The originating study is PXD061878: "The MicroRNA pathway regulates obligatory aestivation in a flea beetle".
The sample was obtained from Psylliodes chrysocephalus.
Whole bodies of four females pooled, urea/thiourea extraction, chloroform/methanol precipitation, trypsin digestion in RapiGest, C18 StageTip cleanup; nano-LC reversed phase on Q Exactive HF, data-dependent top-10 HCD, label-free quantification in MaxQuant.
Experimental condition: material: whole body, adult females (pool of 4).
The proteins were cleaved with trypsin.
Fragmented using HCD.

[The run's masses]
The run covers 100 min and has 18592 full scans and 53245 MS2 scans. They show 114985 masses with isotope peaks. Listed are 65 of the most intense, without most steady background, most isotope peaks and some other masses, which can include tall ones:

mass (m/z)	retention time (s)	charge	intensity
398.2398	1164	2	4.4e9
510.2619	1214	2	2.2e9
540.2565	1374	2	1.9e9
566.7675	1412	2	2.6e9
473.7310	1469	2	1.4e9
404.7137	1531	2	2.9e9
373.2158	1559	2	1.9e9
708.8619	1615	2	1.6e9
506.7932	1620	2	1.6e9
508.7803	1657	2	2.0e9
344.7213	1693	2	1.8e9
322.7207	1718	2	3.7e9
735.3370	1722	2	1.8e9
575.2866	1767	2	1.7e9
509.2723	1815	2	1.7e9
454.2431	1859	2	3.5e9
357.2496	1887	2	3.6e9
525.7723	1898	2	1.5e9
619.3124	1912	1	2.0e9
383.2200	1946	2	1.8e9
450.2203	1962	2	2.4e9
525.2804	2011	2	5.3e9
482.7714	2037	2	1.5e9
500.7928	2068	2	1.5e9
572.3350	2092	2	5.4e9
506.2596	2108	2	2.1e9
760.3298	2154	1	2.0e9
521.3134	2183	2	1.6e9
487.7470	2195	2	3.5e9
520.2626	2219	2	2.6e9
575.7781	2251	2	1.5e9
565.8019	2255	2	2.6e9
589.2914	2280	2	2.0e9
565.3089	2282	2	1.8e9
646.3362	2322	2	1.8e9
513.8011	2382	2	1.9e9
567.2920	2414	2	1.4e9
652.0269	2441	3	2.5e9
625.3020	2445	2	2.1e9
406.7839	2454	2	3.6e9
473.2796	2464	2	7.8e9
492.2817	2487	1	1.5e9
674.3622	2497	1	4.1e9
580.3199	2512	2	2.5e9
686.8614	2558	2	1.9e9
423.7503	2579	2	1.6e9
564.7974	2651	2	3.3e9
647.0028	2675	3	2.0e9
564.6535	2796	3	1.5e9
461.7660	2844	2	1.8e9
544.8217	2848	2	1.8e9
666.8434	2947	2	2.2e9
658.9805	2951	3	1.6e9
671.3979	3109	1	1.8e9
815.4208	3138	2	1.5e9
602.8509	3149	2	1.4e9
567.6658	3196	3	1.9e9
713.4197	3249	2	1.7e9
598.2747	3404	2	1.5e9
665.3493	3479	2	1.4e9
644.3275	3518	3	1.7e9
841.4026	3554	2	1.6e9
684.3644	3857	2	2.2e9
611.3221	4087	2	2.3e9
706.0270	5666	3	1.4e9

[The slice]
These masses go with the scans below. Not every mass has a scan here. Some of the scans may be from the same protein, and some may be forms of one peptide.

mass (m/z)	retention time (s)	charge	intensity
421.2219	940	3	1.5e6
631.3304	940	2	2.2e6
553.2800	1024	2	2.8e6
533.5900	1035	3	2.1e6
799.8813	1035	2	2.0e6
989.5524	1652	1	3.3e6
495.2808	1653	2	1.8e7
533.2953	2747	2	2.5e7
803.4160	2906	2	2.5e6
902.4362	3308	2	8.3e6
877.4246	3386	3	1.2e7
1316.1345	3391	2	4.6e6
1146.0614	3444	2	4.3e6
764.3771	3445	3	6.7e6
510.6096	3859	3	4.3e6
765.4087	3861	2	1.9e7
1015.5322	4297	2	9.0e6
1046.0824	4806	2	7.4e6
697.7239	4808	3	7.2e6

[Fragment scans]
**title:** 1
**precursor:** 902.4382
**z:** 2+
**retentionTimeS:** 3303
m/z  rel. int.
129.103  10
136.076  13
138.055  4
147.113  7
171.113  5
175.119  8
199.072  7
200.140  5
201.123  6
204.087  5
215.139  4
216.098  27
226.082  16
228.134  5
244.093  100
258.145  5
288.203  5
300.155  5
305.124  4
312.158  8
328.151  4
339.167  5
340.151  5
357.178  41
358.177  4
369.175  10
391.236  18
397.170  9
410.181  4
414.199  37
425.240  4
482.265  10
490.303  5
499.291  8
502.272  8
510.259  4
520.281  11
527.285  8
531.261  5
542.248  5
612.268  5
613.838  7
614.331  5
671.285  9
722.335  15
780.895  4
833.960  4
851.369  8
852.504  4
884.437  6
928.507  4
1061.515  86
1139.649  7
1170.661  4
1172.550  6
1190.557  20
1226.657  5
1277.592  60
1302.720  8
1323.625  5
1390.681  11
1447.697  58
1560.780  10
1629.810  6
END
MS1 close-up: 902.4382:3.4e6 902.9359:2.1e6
Likeliest peptide: NEIGLSEPLESDEPFK [99%]
Identified fragments: y1-H2O = 129.103 | y1 = 147.113 | internal-IG = 171.113 | internal-LS = 201.123 | a2 = 216.098 | b2-H2O = 226.082 | b2 = 244.093 | internal-GLS = 258.145 | internal-EIG = 300.155 | b3-H2O = 339.167 | b3-NH3 = 340.151 | b3 = 357.178 | y3 = 391.236 | b4-NH3 = 397.170 | b4 = 414.199 | a5 = 499.291 | y4-H2O = 502.272 | b5-NH3 = 510.259 | y4 = 520.281 | b5 = 527.285 | y9++ = 531.261 | internal-PLESD = 542.248 | internal-PLESDE = 671.285 | y6 = 722.335 | y14++ = 780.895 | y9 = 1061.515 | y10-H2O = 1172.550 | y10 = 1190.557 | y11 = 1277.592 | y12 = 1390.681 | y13 = 1447.697 | y14 = 1560.780

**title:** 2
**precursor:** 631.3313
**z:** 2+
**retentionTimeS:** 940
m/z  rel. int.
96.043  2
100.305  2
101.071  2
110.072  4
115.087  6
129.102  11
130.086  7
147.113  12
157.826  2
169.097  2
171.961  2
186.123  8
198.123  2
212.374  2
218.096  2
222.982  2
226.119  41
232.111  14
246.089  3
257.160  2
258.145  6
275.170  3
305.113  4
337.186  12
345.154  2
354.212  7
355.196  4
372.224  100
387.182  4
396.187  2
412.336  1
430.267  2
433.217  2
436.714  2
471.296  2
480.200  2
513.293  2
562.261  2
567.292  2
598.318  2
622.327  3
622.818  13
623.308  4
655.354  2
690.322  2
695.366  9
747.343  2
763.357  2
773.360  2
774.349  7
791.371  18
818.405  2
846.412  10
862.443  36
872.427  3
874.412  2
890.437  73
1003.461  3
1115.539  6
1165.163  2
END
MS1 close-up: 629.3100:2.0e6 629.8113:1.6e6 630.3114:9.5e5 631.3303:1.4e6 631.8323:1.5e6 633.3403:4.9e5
Likeliest peptide: RFEEQTVPQK [99%]
Identified fragments: immonium Q = 101.071 | y1-H2O = 129.102 | y1-NH3 = 130.086 | y1 = 147.113 | internal-PQ-CO = 198.123 | internal-PQ = 226.119 | y2-H2O = 257.160 | y2-NH3 = 258.145 | y2 = 275.170 | y3-H2O = 354.212 | y3-NH3 = 355.196 | y3 = 372.224 | b6-H2O++ = 387.182 | b6++ = 396.187 | b3 = 433.217 | b7-H2O++ = 436.714 | y4 = 471.296 | b4 = 562.261 | precursor-H2O++ = 622.327 | precursor-NH3++ = 622.818 | b5 = 690.322 | b6-H2O = 773.360 | b6-NH3 = 774.349 | b6 = 791.371 | a7 = 862.443 | b7-H2O = 872.427 | b7 = 890.437 | b9 = 1115.539

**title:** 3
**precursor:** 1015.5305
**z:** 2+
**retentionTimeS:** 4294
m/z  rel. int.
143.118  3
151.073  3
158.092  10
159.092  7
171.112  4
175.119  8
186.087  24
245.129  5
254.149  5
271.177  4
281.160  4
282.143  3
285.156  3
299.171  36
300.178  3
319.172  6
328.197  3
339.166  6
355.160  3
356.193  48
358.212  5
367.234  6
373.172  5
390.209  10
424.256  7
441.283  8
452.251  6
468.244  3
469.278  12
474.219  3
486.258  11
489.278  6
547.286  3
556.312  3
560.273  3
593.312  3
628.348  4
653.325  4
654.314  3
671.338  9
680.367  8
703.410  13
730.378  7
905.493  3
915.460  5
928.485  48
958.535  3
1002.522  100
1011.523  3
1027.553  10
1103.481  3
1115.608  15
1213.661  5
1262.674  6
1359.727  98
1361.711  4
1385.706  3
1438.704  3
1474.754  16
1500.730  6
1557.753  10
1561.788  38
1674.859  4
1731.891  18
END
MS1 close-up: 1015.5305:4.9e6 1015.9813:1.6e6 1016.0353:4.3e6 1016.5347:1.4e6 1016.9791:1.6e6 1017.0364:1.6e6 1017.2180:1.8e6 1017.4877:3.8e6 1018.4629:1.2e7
Likeliest peptide: NAIGISDPFLPSDTIVAGSR [99%]
Identified fragments: internal-IG-CO = 143.118 | a2 = 158.092 | internal-IG = 171.112 | y1 = 175.119 | b2 = 186.087 | internal-PF = 245.129 | a3 = 271.177 | b3-H2O = 281.160 | b3-NH3 = 282.143 | b3 = 299.171 | y3 = 319.172 | a4 = 328.197 | b4-NH3 = 339.166 | b4 = 356.193 | internal-PFL = 358.212 | internal-GISD = 373.172 | y4 = 390.209 | a5 = 441.283 | b5-NH3 = 452.251 | b5 = 469.278 | y5 = 489.278 | b6 = 556.312 | b7-H2O = 653.325 | b7-NH3 = 654.314 | b7 = 671.338 | y13++ = 680.367 | y7 = 703.410 | b9 = 915.460 | y10 = 1002.522 | b10-NH3 = 1011.523 | y11 = 1115.608 | y12 = 1262.674 | y13 = 1359.727 | y14 = 1474.754 | y15 = 1561.788 | y16 = 1674.859 | y17 = 1731.891

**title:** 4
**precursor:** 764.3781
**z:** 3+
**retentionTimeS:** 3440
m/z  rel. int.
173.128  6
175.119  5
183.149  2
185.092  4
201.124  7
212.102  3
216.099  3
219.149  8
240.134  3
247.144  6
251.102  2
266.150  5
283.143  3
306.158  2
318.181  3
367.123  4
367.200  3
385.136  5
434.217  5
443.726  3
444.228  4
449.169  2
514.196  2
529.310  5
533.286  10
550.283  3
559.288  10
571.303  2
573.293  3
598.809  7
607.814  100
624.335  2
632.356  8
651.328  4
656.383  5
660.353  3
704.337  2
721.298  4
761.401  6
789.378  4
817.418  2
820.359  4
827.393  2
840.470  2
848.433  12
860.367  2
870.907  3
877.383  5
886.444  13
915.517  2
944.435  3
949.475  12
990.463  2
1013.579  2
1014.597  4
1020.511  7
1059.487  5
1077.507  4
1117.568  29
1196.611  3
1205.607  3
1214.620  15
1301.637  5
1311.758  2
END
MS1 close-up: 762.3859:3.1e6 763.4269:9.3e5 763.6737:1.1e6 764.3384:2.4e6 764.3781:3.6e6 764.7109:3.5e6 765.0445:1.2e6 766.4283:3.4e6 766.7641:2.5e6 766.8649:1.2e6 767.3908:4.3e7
Likeliest peptide: VFAENC[Carbamidomethyl]VGLSPPATSEVVQMR [99%]
Identified fragments: internal-LS-CO = 173.128 | y1 = 175.119 | internal-SP = 185.092 | internal-LS = 201.124 | a2 = 219.149 | b2 = 247.144 | internal-PPA = 266.150 | y2 = 306.158 | b3 = 318.181 | internal-PPAT = 367.200 | y3 = 434.217 | y4 = 533.286 | y10-H2O++ = 550.283 | y10++ = 559.288 | y11-H2O++ = 598.809 | y11++ = 607.814 | y5 = 632.356 | y12++ = 651.328 | b6 = 721.298 | y6 = 761.401 | b7 = 820.359 | y7 = 848.433 | b8-NH3 = 860.367 | b8 = 877.383 | y8 = 949.475 | b9 = 990.463 | y9 = 1020.511 | b10-H2O = 1059.487 | b10 = 1077.507 | y10 = 1117.568 | y11-H2O = 1196.611 | y11 = 1214.620 | y12 = 1301.637

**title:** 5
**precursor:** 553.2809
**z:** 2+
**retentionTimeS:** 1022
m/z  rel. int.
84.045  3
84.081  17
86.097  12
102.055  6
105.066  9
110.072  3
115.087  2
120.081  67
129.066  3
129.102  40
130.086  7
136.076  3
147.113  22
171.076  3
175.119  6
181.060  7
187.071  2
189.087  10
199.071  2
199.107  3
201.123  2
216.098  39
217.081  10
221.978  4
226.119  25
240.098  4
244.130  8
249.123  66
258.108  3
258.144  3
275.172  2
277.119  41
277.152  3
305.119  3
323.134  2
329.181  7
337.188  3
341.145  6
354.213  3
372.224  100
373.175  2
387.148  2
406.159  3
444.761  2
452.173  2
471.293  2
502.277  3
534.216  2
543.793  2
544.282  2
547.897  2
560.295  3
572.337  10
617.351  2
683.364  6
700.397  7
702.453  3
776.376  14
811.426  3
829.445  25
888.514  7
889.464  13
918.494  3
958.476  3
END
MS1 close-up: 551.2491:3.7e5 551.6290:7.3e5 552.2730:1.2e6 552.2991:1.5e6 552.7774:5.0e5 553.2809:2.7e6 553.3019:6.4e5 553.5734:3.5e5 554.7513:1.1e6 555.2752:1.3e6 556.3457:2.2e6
Relative to scan 2, this peptide measures about 156.10 Da lighter. Recurring here: scan 2's y1, y2, y3 and y4. Moved by the same mass: that scan's b3 to 277.119 (b2 here), b4 to 406.159 (b3 here), b5 to 534.216 (b4 here).
Likeliest peptide: FEEQTVPQK [99%]
Identified fragments: immonium E-H2O = 84.045 | immonium K-NH3 = 84.081 | immonium E = 102.055 | immonium F = 120.081 | y1-H2O = 129.102 | y1-NH3 = 130.086 | y1 = 147.113 | internal-TV = 201.123 | internal-PQ = 226.119 | internal-EQ-H2O = 240.098 | a2 = 249.123 | internal-EQ = 258.108 | y2-NH3 = 258.144 | y2 = 275.172 | b2 = 277.119 | internal-QTV = 329.181 | y3-H2O = 354.213 | y3 = 372.224 | internal-EEQ = 387.148 | b3 = 406.159 | y4 = 471.293 | b4 = 534.216 | precursor-H2O++ = 544.282 | y5 = 572.337 | y6-NH3 = 683.364 | y6 = 700.397 | y7-H2O = 811.426 | y7 = 829.445 | y8 = 958.476

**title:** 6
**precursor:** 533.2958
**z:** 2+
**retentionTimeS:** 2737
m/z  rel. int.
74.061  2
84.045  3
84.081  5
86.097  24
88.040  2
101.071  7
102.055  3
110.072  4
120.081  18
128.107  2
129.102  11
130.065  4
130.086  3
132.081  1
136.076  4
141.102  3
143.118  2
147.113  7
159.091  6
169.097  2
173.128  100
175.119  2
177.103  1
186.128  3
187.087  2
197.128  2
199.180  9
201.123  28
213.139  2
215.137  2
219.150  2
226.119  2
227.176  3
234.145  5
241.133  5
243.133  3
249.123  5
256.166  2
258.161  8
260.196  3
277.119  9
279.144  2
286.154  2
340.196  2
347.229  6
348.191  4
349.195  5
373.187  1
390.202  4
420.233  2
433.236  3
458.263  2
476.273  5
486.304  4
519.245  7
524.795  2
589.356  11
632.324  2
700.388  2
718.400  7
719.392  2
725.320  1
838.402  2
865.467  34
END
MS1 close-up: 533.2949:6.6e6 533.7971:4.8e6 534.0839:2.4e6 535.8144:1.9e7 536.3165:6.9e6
Likeliest peptide: TVFEIELSK [99%]
Identified fragments: a1 = 74.061 | immonium E-H2O = 84.045 | immonium K-NH3 = 84.081 | immonium L/I = 86.097 | immonium E = 102.055 | immonium F = 120.081 | y1-H2O = 129.102 | y1-NH3 = 130.086 | y1 = 147.113 | a2 = 173.128 | b2 = 201.123 | internal-EI-CO = 215.137 | y2 = 234.145 | internal-EI = 243.133 | internal-FE-CO = 249.123 | internal-FE = 277.119 | y3 = 347.229 | b3 = 348.191 | internal-FEI = 390.202 | y7++ = 433.236 | y4-H2O = 458.263 | y4 = 476.273 | internal-FEIE = 519.245 | y5 = 589.356 | y6-H2O = 700.388 | y6 = 718.400 | y7 = 865.467

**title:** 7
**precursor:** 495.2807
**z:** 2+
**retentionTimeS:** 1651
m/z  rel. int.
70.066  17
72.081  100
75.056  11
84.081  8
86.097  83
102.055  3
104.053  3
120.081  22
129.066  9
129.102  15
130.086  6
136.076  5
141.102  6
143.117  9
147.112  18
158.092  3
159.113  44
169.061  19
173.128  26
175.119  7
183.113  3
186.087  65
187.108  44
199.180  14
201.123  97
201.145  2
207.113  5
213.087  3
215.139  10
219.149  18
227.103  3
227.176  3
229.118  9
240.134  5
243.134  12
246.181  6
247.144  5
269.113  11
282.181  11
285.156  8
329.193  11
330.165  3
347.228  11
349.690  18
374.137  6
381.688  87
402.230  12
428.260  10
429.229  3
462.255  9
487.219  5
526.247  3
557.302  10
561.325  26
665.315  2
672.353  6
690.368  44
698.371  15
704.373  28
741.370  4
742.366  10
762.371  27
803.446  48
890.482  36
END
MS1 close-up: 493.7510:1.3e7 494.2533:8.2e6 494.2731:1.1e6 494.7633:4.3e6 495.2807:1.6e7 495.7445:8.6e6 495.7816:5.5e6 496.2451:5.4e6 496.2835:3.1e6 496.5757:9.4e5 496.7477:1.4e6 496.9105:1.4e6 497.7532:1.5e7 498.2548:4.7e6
Likeliest peptide: VSIEVDTVK [99%]
Identified fragments: immonium V = 72.081 | immonium K-NH3 = 84.081 | immonium L/I = 86.097 | immonium E = 102.055 | y1-H2O = 129.102 | y1-NH3 = 130.086 | y1 = 147.112 | a2 = 159.113 | internal-SI-CO = 173.128 | internal-SI-H2O = 183.113 | b2 = 187.108 | internal-SI = 201.123 | internal-IE-CO = 215.139 | internal-EV = 229.118 | internal-IE = 243.134 | y2 = 246.181 | b3-H2O = 282.181 | internal-SIE = 330.165 | y3 = 347.228 | y7++ = 402.230 | b4 = 429.229 | y4 = 462.255 | y5 = 561.325 | y6-H2O = 672.353 | y6 = 690.368 | y7 = 803.446 | y8 = 890.482

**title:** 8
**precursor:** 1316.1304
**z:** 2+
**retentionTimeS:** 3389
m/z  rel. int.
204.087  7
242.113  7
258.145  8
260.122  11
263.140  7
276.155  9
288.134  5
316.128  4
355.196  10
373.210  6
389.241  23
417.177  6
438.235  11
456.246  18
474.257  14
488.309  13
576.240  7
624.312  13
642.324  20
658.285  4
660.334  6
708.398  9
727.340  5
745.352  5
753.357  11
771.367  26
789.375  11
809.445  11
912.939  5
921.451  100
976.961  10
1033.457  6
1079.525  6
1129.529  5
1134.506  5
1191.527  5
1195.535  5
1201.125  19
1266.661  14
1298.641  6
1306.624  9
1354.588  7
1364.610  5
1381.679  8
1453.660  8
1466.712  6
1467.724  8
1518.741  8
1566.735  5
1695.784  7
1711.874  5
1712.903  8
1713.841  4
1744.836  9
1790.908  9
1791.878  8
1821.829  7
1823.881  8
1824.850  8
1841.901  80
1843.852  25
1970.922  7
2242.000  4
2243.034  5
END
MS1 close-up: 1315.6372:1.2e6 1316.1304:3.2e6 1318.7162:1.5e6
Likeliest peptide: SATLTWEPPEHDGGTEITGYVLEK via the M+1 peak [99%]
Identified fragments: b3-H2O = 242.113 | y2-H2O = 258.145 | b3 = 260.122 | internal-YV = 263.140 | y2 = 276.155 | internal-TW = 288.134 | internal-WE = 316.128 | b4-H2O = 355.196 | b4 = 373.210 | y3 = 389.241 | internal-TWE = 417.177 | b5-H2O = 456.246 | b5 = 474.257 | y4 = 488.309 | internal-PPEHD = 576.240 | b6-H2O = 642.324 | b6 = 660.334 | y6 = 708.398 | b7-H2O = 771.367 | b7 = 789.375 | y7 = 809.445 | y17-NH3++ = 912.939 | y17++ = 921.451 | y18-H2O++ = 976.961 | y20++ = 1129.529 | y12 = 1266.661 | precursor-H2O++ = 1306.624 | b12 = 1364.610 | y13 = 1381.679 | y14 = 1518.741 | y16 = 1744.836 | b17 = 1821.829 | y17-H2O = 1823.881 | y17-NH3 = 1824.850 | y17 = 1841.901 | y18 = 1970.922 | b21 = 2242.000

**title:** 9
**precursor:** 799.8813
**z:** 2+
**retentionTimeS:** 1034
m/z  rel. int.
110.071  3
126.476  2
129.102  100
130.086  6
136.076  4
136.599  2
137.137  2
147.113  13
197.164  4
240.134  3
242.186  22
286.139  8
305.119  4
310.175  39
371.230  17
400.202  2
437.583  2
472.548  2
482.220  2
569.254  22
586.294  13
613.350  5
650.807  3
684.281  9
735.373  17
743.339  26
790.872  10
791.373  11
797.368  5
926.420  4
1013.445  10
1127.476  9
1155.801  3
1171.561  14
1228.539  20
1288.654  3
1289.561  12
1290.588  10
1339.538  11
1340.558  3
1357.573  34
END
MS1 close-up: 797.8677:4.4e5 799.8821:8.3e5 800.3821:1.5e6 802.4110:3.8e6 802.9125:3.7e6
Likeliest peptide: IKETNSELDSGDYK [99%]
Identified fragments: y1-H2O = 129.102 | y1-NH3 = 130.086 | immonium Y = 136.076 | y1 = 147.113 | b2 = 242.186 | y2 = 310.175 | b3 = 371.230 | y4 = 482.220 | y5 = 569.254 | y6 = 684.281 | y13++ = 743.339 | precursor-H2O++ = 790.872 | precursor-NH3++ = 791.373 | y7 = 797.368 | y8 = 926.420 | y9 = 1013.445 | y10 = 1127.476 | y11 = 1228.539 | b12 = 1289.561 | y12-H2O = 1339.538 | y12-NH3 = 1340.558 | y12 = 1357.573

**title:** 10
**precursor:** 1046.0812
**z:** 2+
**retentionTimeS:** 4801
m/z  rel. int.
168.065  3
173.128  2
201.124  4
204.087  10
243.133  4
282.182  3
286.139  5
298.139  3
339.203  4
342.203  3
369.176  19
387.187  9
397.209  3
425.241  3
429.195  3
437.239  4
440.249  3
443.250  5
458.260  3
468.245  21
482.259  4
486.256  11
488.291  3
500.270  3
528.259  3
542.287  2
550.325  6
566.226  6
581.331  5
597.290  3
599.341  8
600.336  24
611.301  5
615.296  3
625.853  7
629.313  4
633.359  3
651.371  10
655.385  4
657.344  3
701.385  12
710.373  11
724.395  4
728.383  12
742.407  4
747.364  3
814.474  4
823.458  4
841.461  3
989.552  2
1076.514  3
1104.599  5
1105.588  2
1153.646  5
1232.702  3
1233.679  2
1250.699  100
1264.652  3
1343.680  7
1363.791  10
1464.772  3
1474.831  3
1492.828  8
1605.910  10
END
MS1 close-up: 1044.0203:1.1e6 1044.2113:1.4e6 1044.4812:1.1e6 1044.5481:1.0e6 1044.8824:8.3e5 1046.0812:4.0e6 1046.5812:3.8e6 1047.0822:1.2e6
Likeliest peptide: ADVTVIELPPEIITPLQDK [99%]
Identified fragments: internal-VT-CO = 173.128 | internal-VT = 201.124 | internal-IE = 243.133 | b3 = 286.139 | internal-PLQ = 339.203 | internal-VIE = 342.203 | b4-H2O = 369.176 | b4 = 387.187 | internal-ELPP = 437.239 | internal-TPLQ = 440.249 | internal-TVIE = 443.250 | a5 = 458.260 | b5-H2O = 468.245 | b5 = 486.256 | internal-PPEII = 550.325 | b6-H2O = 581.331 | b6 = 599.341 | y5 = 600.336 | y11++ = 625.853 | internal-PPEIIT = 651.371 | y6 = 701.385 | b7-H2O = 710.373 | b7 = 728.383 | y7 = 814.474 | b8-H2O = 823.458 | b8 = 841.461 | y10 = 1153.646 | y11-NH3 = 1233.679 | y11 = 1250.699 | y12 = 1363.791 | y13 = 1492.828 | y14 = 1605.910

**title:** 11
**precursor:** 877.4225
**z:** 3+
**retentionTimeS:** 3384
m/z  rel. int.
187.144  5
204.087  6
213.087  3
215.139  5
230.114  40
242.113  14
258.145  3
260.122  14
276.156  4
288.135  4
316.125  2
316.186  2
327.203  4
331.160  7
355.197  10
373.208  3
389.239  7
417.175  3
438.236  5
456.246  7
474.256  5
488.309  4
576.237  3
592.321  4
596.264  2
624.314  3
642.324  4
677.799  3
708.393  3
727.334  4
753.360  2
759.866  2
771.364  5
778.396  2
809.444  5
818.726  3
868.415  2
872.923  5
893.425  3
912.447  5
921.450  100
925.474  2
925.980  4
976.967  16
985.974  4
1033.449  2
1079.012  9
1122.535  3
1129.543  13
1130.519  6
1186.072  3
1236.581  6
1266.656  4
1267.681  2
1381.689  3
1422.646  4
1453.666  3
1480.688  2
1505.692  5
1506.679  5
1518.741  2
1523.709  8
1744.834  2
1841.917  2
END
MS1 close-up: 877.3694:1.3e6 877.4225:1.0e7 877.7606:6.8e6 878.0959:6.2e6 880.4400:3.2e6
Likeliest peptide: SATLTWEPPEHDGGTEITGYVLEK [99%]
Identified fragments: internal-TL-CO = 187.144 | internal-TL = 215.139 | b3-H2O = 242.113 | y2-H2O = 258.145 | b3 = 260.122 | y2 = 276.156 | internal-TW = 288.135 | internal-TLT = 316.186 | b4-H2O = 355.197 | b4 = 373.208 | y3 = 389.239 | internal-TWE = 417.175 | b5-H2O = 456.246 | b5 = 474.256 | y4 = 488.309 | b6-H2O = 642.324 | y6 = 708.393 | y14++ = 759.866 | b7-H2O = 771.364 | y7 = 809.444 | b8-H2O = 868.415 | y16++ = 872.923 | y17-H2O++ = 912.447 | y17++ = 921.450 | y18-H2O++ = 976.967 | y18++ = 985.974 | y19++ = 1079.012 | y20++ = 1129.543 | y21++ = 1186.072 | y22++ = 1236.581 | y12 = 1266.656 | y13 = 1381.689 | y14 = 1518.741 | y16 = 1744.834 | y17 = 1841.917

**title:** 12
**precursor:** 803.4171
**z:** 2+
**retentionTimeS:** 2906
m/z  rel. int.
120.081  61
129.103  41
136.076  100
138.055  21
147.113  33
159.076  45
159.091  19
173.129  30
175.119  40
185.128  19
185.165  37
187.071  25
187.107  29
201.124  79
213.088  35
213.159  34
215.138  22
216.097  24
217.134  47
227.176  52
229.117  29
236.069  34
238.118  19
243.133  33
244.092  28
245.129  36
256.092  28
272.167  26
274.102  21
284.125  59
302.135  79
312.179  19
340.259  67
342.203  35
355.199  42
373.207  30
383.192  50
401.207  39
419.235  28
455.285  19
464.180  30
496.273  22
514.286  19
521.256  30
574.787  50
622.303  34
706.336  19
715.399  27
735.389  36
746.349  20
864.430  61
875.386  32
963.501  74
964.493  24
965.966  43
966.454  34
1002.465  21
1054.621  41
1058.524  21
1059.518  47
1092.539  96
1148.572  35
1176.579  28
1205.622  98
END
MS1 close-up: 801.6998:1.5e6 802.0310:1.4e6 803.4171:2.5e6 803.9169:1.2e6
Likeliest peptide: ETAVLEVEITSDTAK [99%]
Identified fragments: y1-H2O = 129.103 | y1 = 147.113 | y2-NH3 = 201.124 | b2-H2O = 213.088 | b3-H2O = 284.125 | b3 = 302.135 | internal-VLE = 342.203 | a4 = 373.207 | b4-H2O = 383.192 | b4 = 401.207 | b5-H2O = 496.273 | b5 = 514.286 | y5 = 521.256 | y6 = 622.303 | y7 = 735.389 | y8 = 864.430 | y9 = 963.501 | y10 = 1092.539 | y11 = 1205.622

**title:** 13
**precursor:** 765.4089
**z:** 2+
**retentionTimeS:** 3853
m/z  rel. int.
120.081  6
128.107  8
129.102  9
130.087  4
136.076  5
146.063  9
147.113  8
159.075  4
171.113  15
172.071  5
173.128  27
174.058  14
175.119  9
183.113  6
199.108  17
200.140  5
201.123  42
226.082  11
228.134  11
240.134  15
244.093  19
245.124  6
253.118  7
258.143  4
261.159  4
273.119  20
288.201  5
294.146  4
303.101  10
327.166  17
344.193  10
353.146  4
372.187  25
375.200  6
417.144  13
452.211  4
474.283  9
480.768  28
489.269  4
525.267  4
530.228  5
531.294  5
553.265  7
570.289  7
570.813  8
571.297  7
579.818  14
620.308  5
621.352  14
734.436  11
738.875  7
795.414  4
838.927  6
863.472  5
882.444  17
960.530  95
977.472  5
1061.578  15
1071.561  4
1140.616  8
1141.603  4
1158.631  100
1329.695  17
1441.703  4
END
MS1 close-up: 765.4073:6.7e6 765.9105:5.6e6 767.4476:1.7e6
Likeliest peptide: VTGNPTPEIFWLR [99%]
Identified fragments: immonium F = 120.081 | internal-TG = 159.075 | internal-PT-CO = 171.113 | internal-GN = 172.071 | a2 = 173.128 | y1 = 175.119 | b2-H2O = 183.113 | internal-PT = 199.108 | b2 = 201.123 | b3-H2O = 240.134 | b3 = 258.143 | internal-IF = 261.159 | internal-TGN = 273.119 | y2 = 288.201 | a4 = 344.193 | b4 = 372.187 | b5-NH3 = 452.211 | y3 = 474.283 | y7++ = 480.768 | y8++ = 531.294 | b6-NH3 = 553.265 | b6 = 570.289 | y9-H2O++ = 570.813 | y9++ = 579.818 | y4 = 621.352 | y5 = 734.436 | y6 = 863.472 | y7 = 960.530 | y8 = 1061.578 | y9-H2O = 1140.616 | y9-NH3 = 1141.603 | y9 = 1158.631 | y11 = 1329.695

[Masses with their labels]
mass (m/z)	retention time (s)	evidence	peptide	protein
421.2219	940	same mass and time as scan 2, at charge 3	RFEEQTVPQK	Titin (A0A9P0D7V0)
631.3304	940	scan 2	RFEEQTVPQK	Titin (A0A9P0D7V0)
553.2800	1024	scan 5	FEEQTVPQK	Titin (A0A9P0D7V0)
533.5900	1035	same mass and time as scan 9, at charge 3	IKETNSELDSGDYK	Titin (A0A9P0D7V0)
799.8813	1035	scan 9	IKETNSELDSGDYK	Titin (A0A9P0D7V0)
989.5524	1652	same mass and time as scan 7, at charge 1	VSIEVDTVK	Titin (A0A9P0D7V0)
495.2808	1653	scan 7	VSIEVDTVK	Titin (A0A9P0D7V0)
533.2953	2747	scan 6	TVFEIELSK	Titin (A0A9P0D7V0)
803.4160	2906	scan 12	ETAVLEVEITSDTAK	Titin (A0A9P0D7V0)
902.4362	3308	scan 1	NEIGLSEPLESDEPFK	Titin (A0A9P0D7V0)
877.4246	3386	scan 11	SATLTWEPPEHDGGTEITGYVLEK	Titin (A0A9P0D7V0)
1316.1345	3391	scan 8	SATLTWEPPEHDGGTEITGYVLEK via the M+1 peak	Titin (A0A9P0D7V0)
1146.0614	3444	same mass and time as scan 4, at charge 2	VFAENC[Carbamidomethyl]VGLSPPATSEVVQMR	Titin (A0A9P0D7V0)
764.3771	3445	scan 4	VFAENC[Carbamidomethyl]VGLSPPATSEVVQMR	Titin (A0A9P0D7V0)
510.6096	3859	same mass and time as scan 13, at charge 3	VTGNPTPEIFWLR	Titin (A0A9P0D7V0)
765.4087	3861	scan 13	VTGNPTPEIFWLR	Titin (A0A9P0D7V0)
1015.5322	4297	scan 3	NAIGISDPFLPSDTIVAGSR	Titin (A0A9P0D7V0)
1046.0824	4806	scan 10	ADVTVIELPPEIITPLQDK	Titin (A0A9P0D7V0)
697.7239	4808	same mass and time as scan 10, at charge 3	ADVTVIELPPEIITPLQDK	Titin (A0A9P0D7V0)

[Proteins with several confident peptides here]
- Scans 1, 2, 3, 4, 5, 6, 7, 8, 9, 10, 11, 12 and 13: 12 peptides of Titin (PSYICH_LOCUS13790, A0A9P0D7V0). These scans cover residues 3135-3144, 3153-3165, 3189-3202, 3218-3226, 3329-3343, 3395-3413, 3421-3429, 3663-3682, 3701-3724, 3760-3780 and 3865-3880 of its 3948 residues.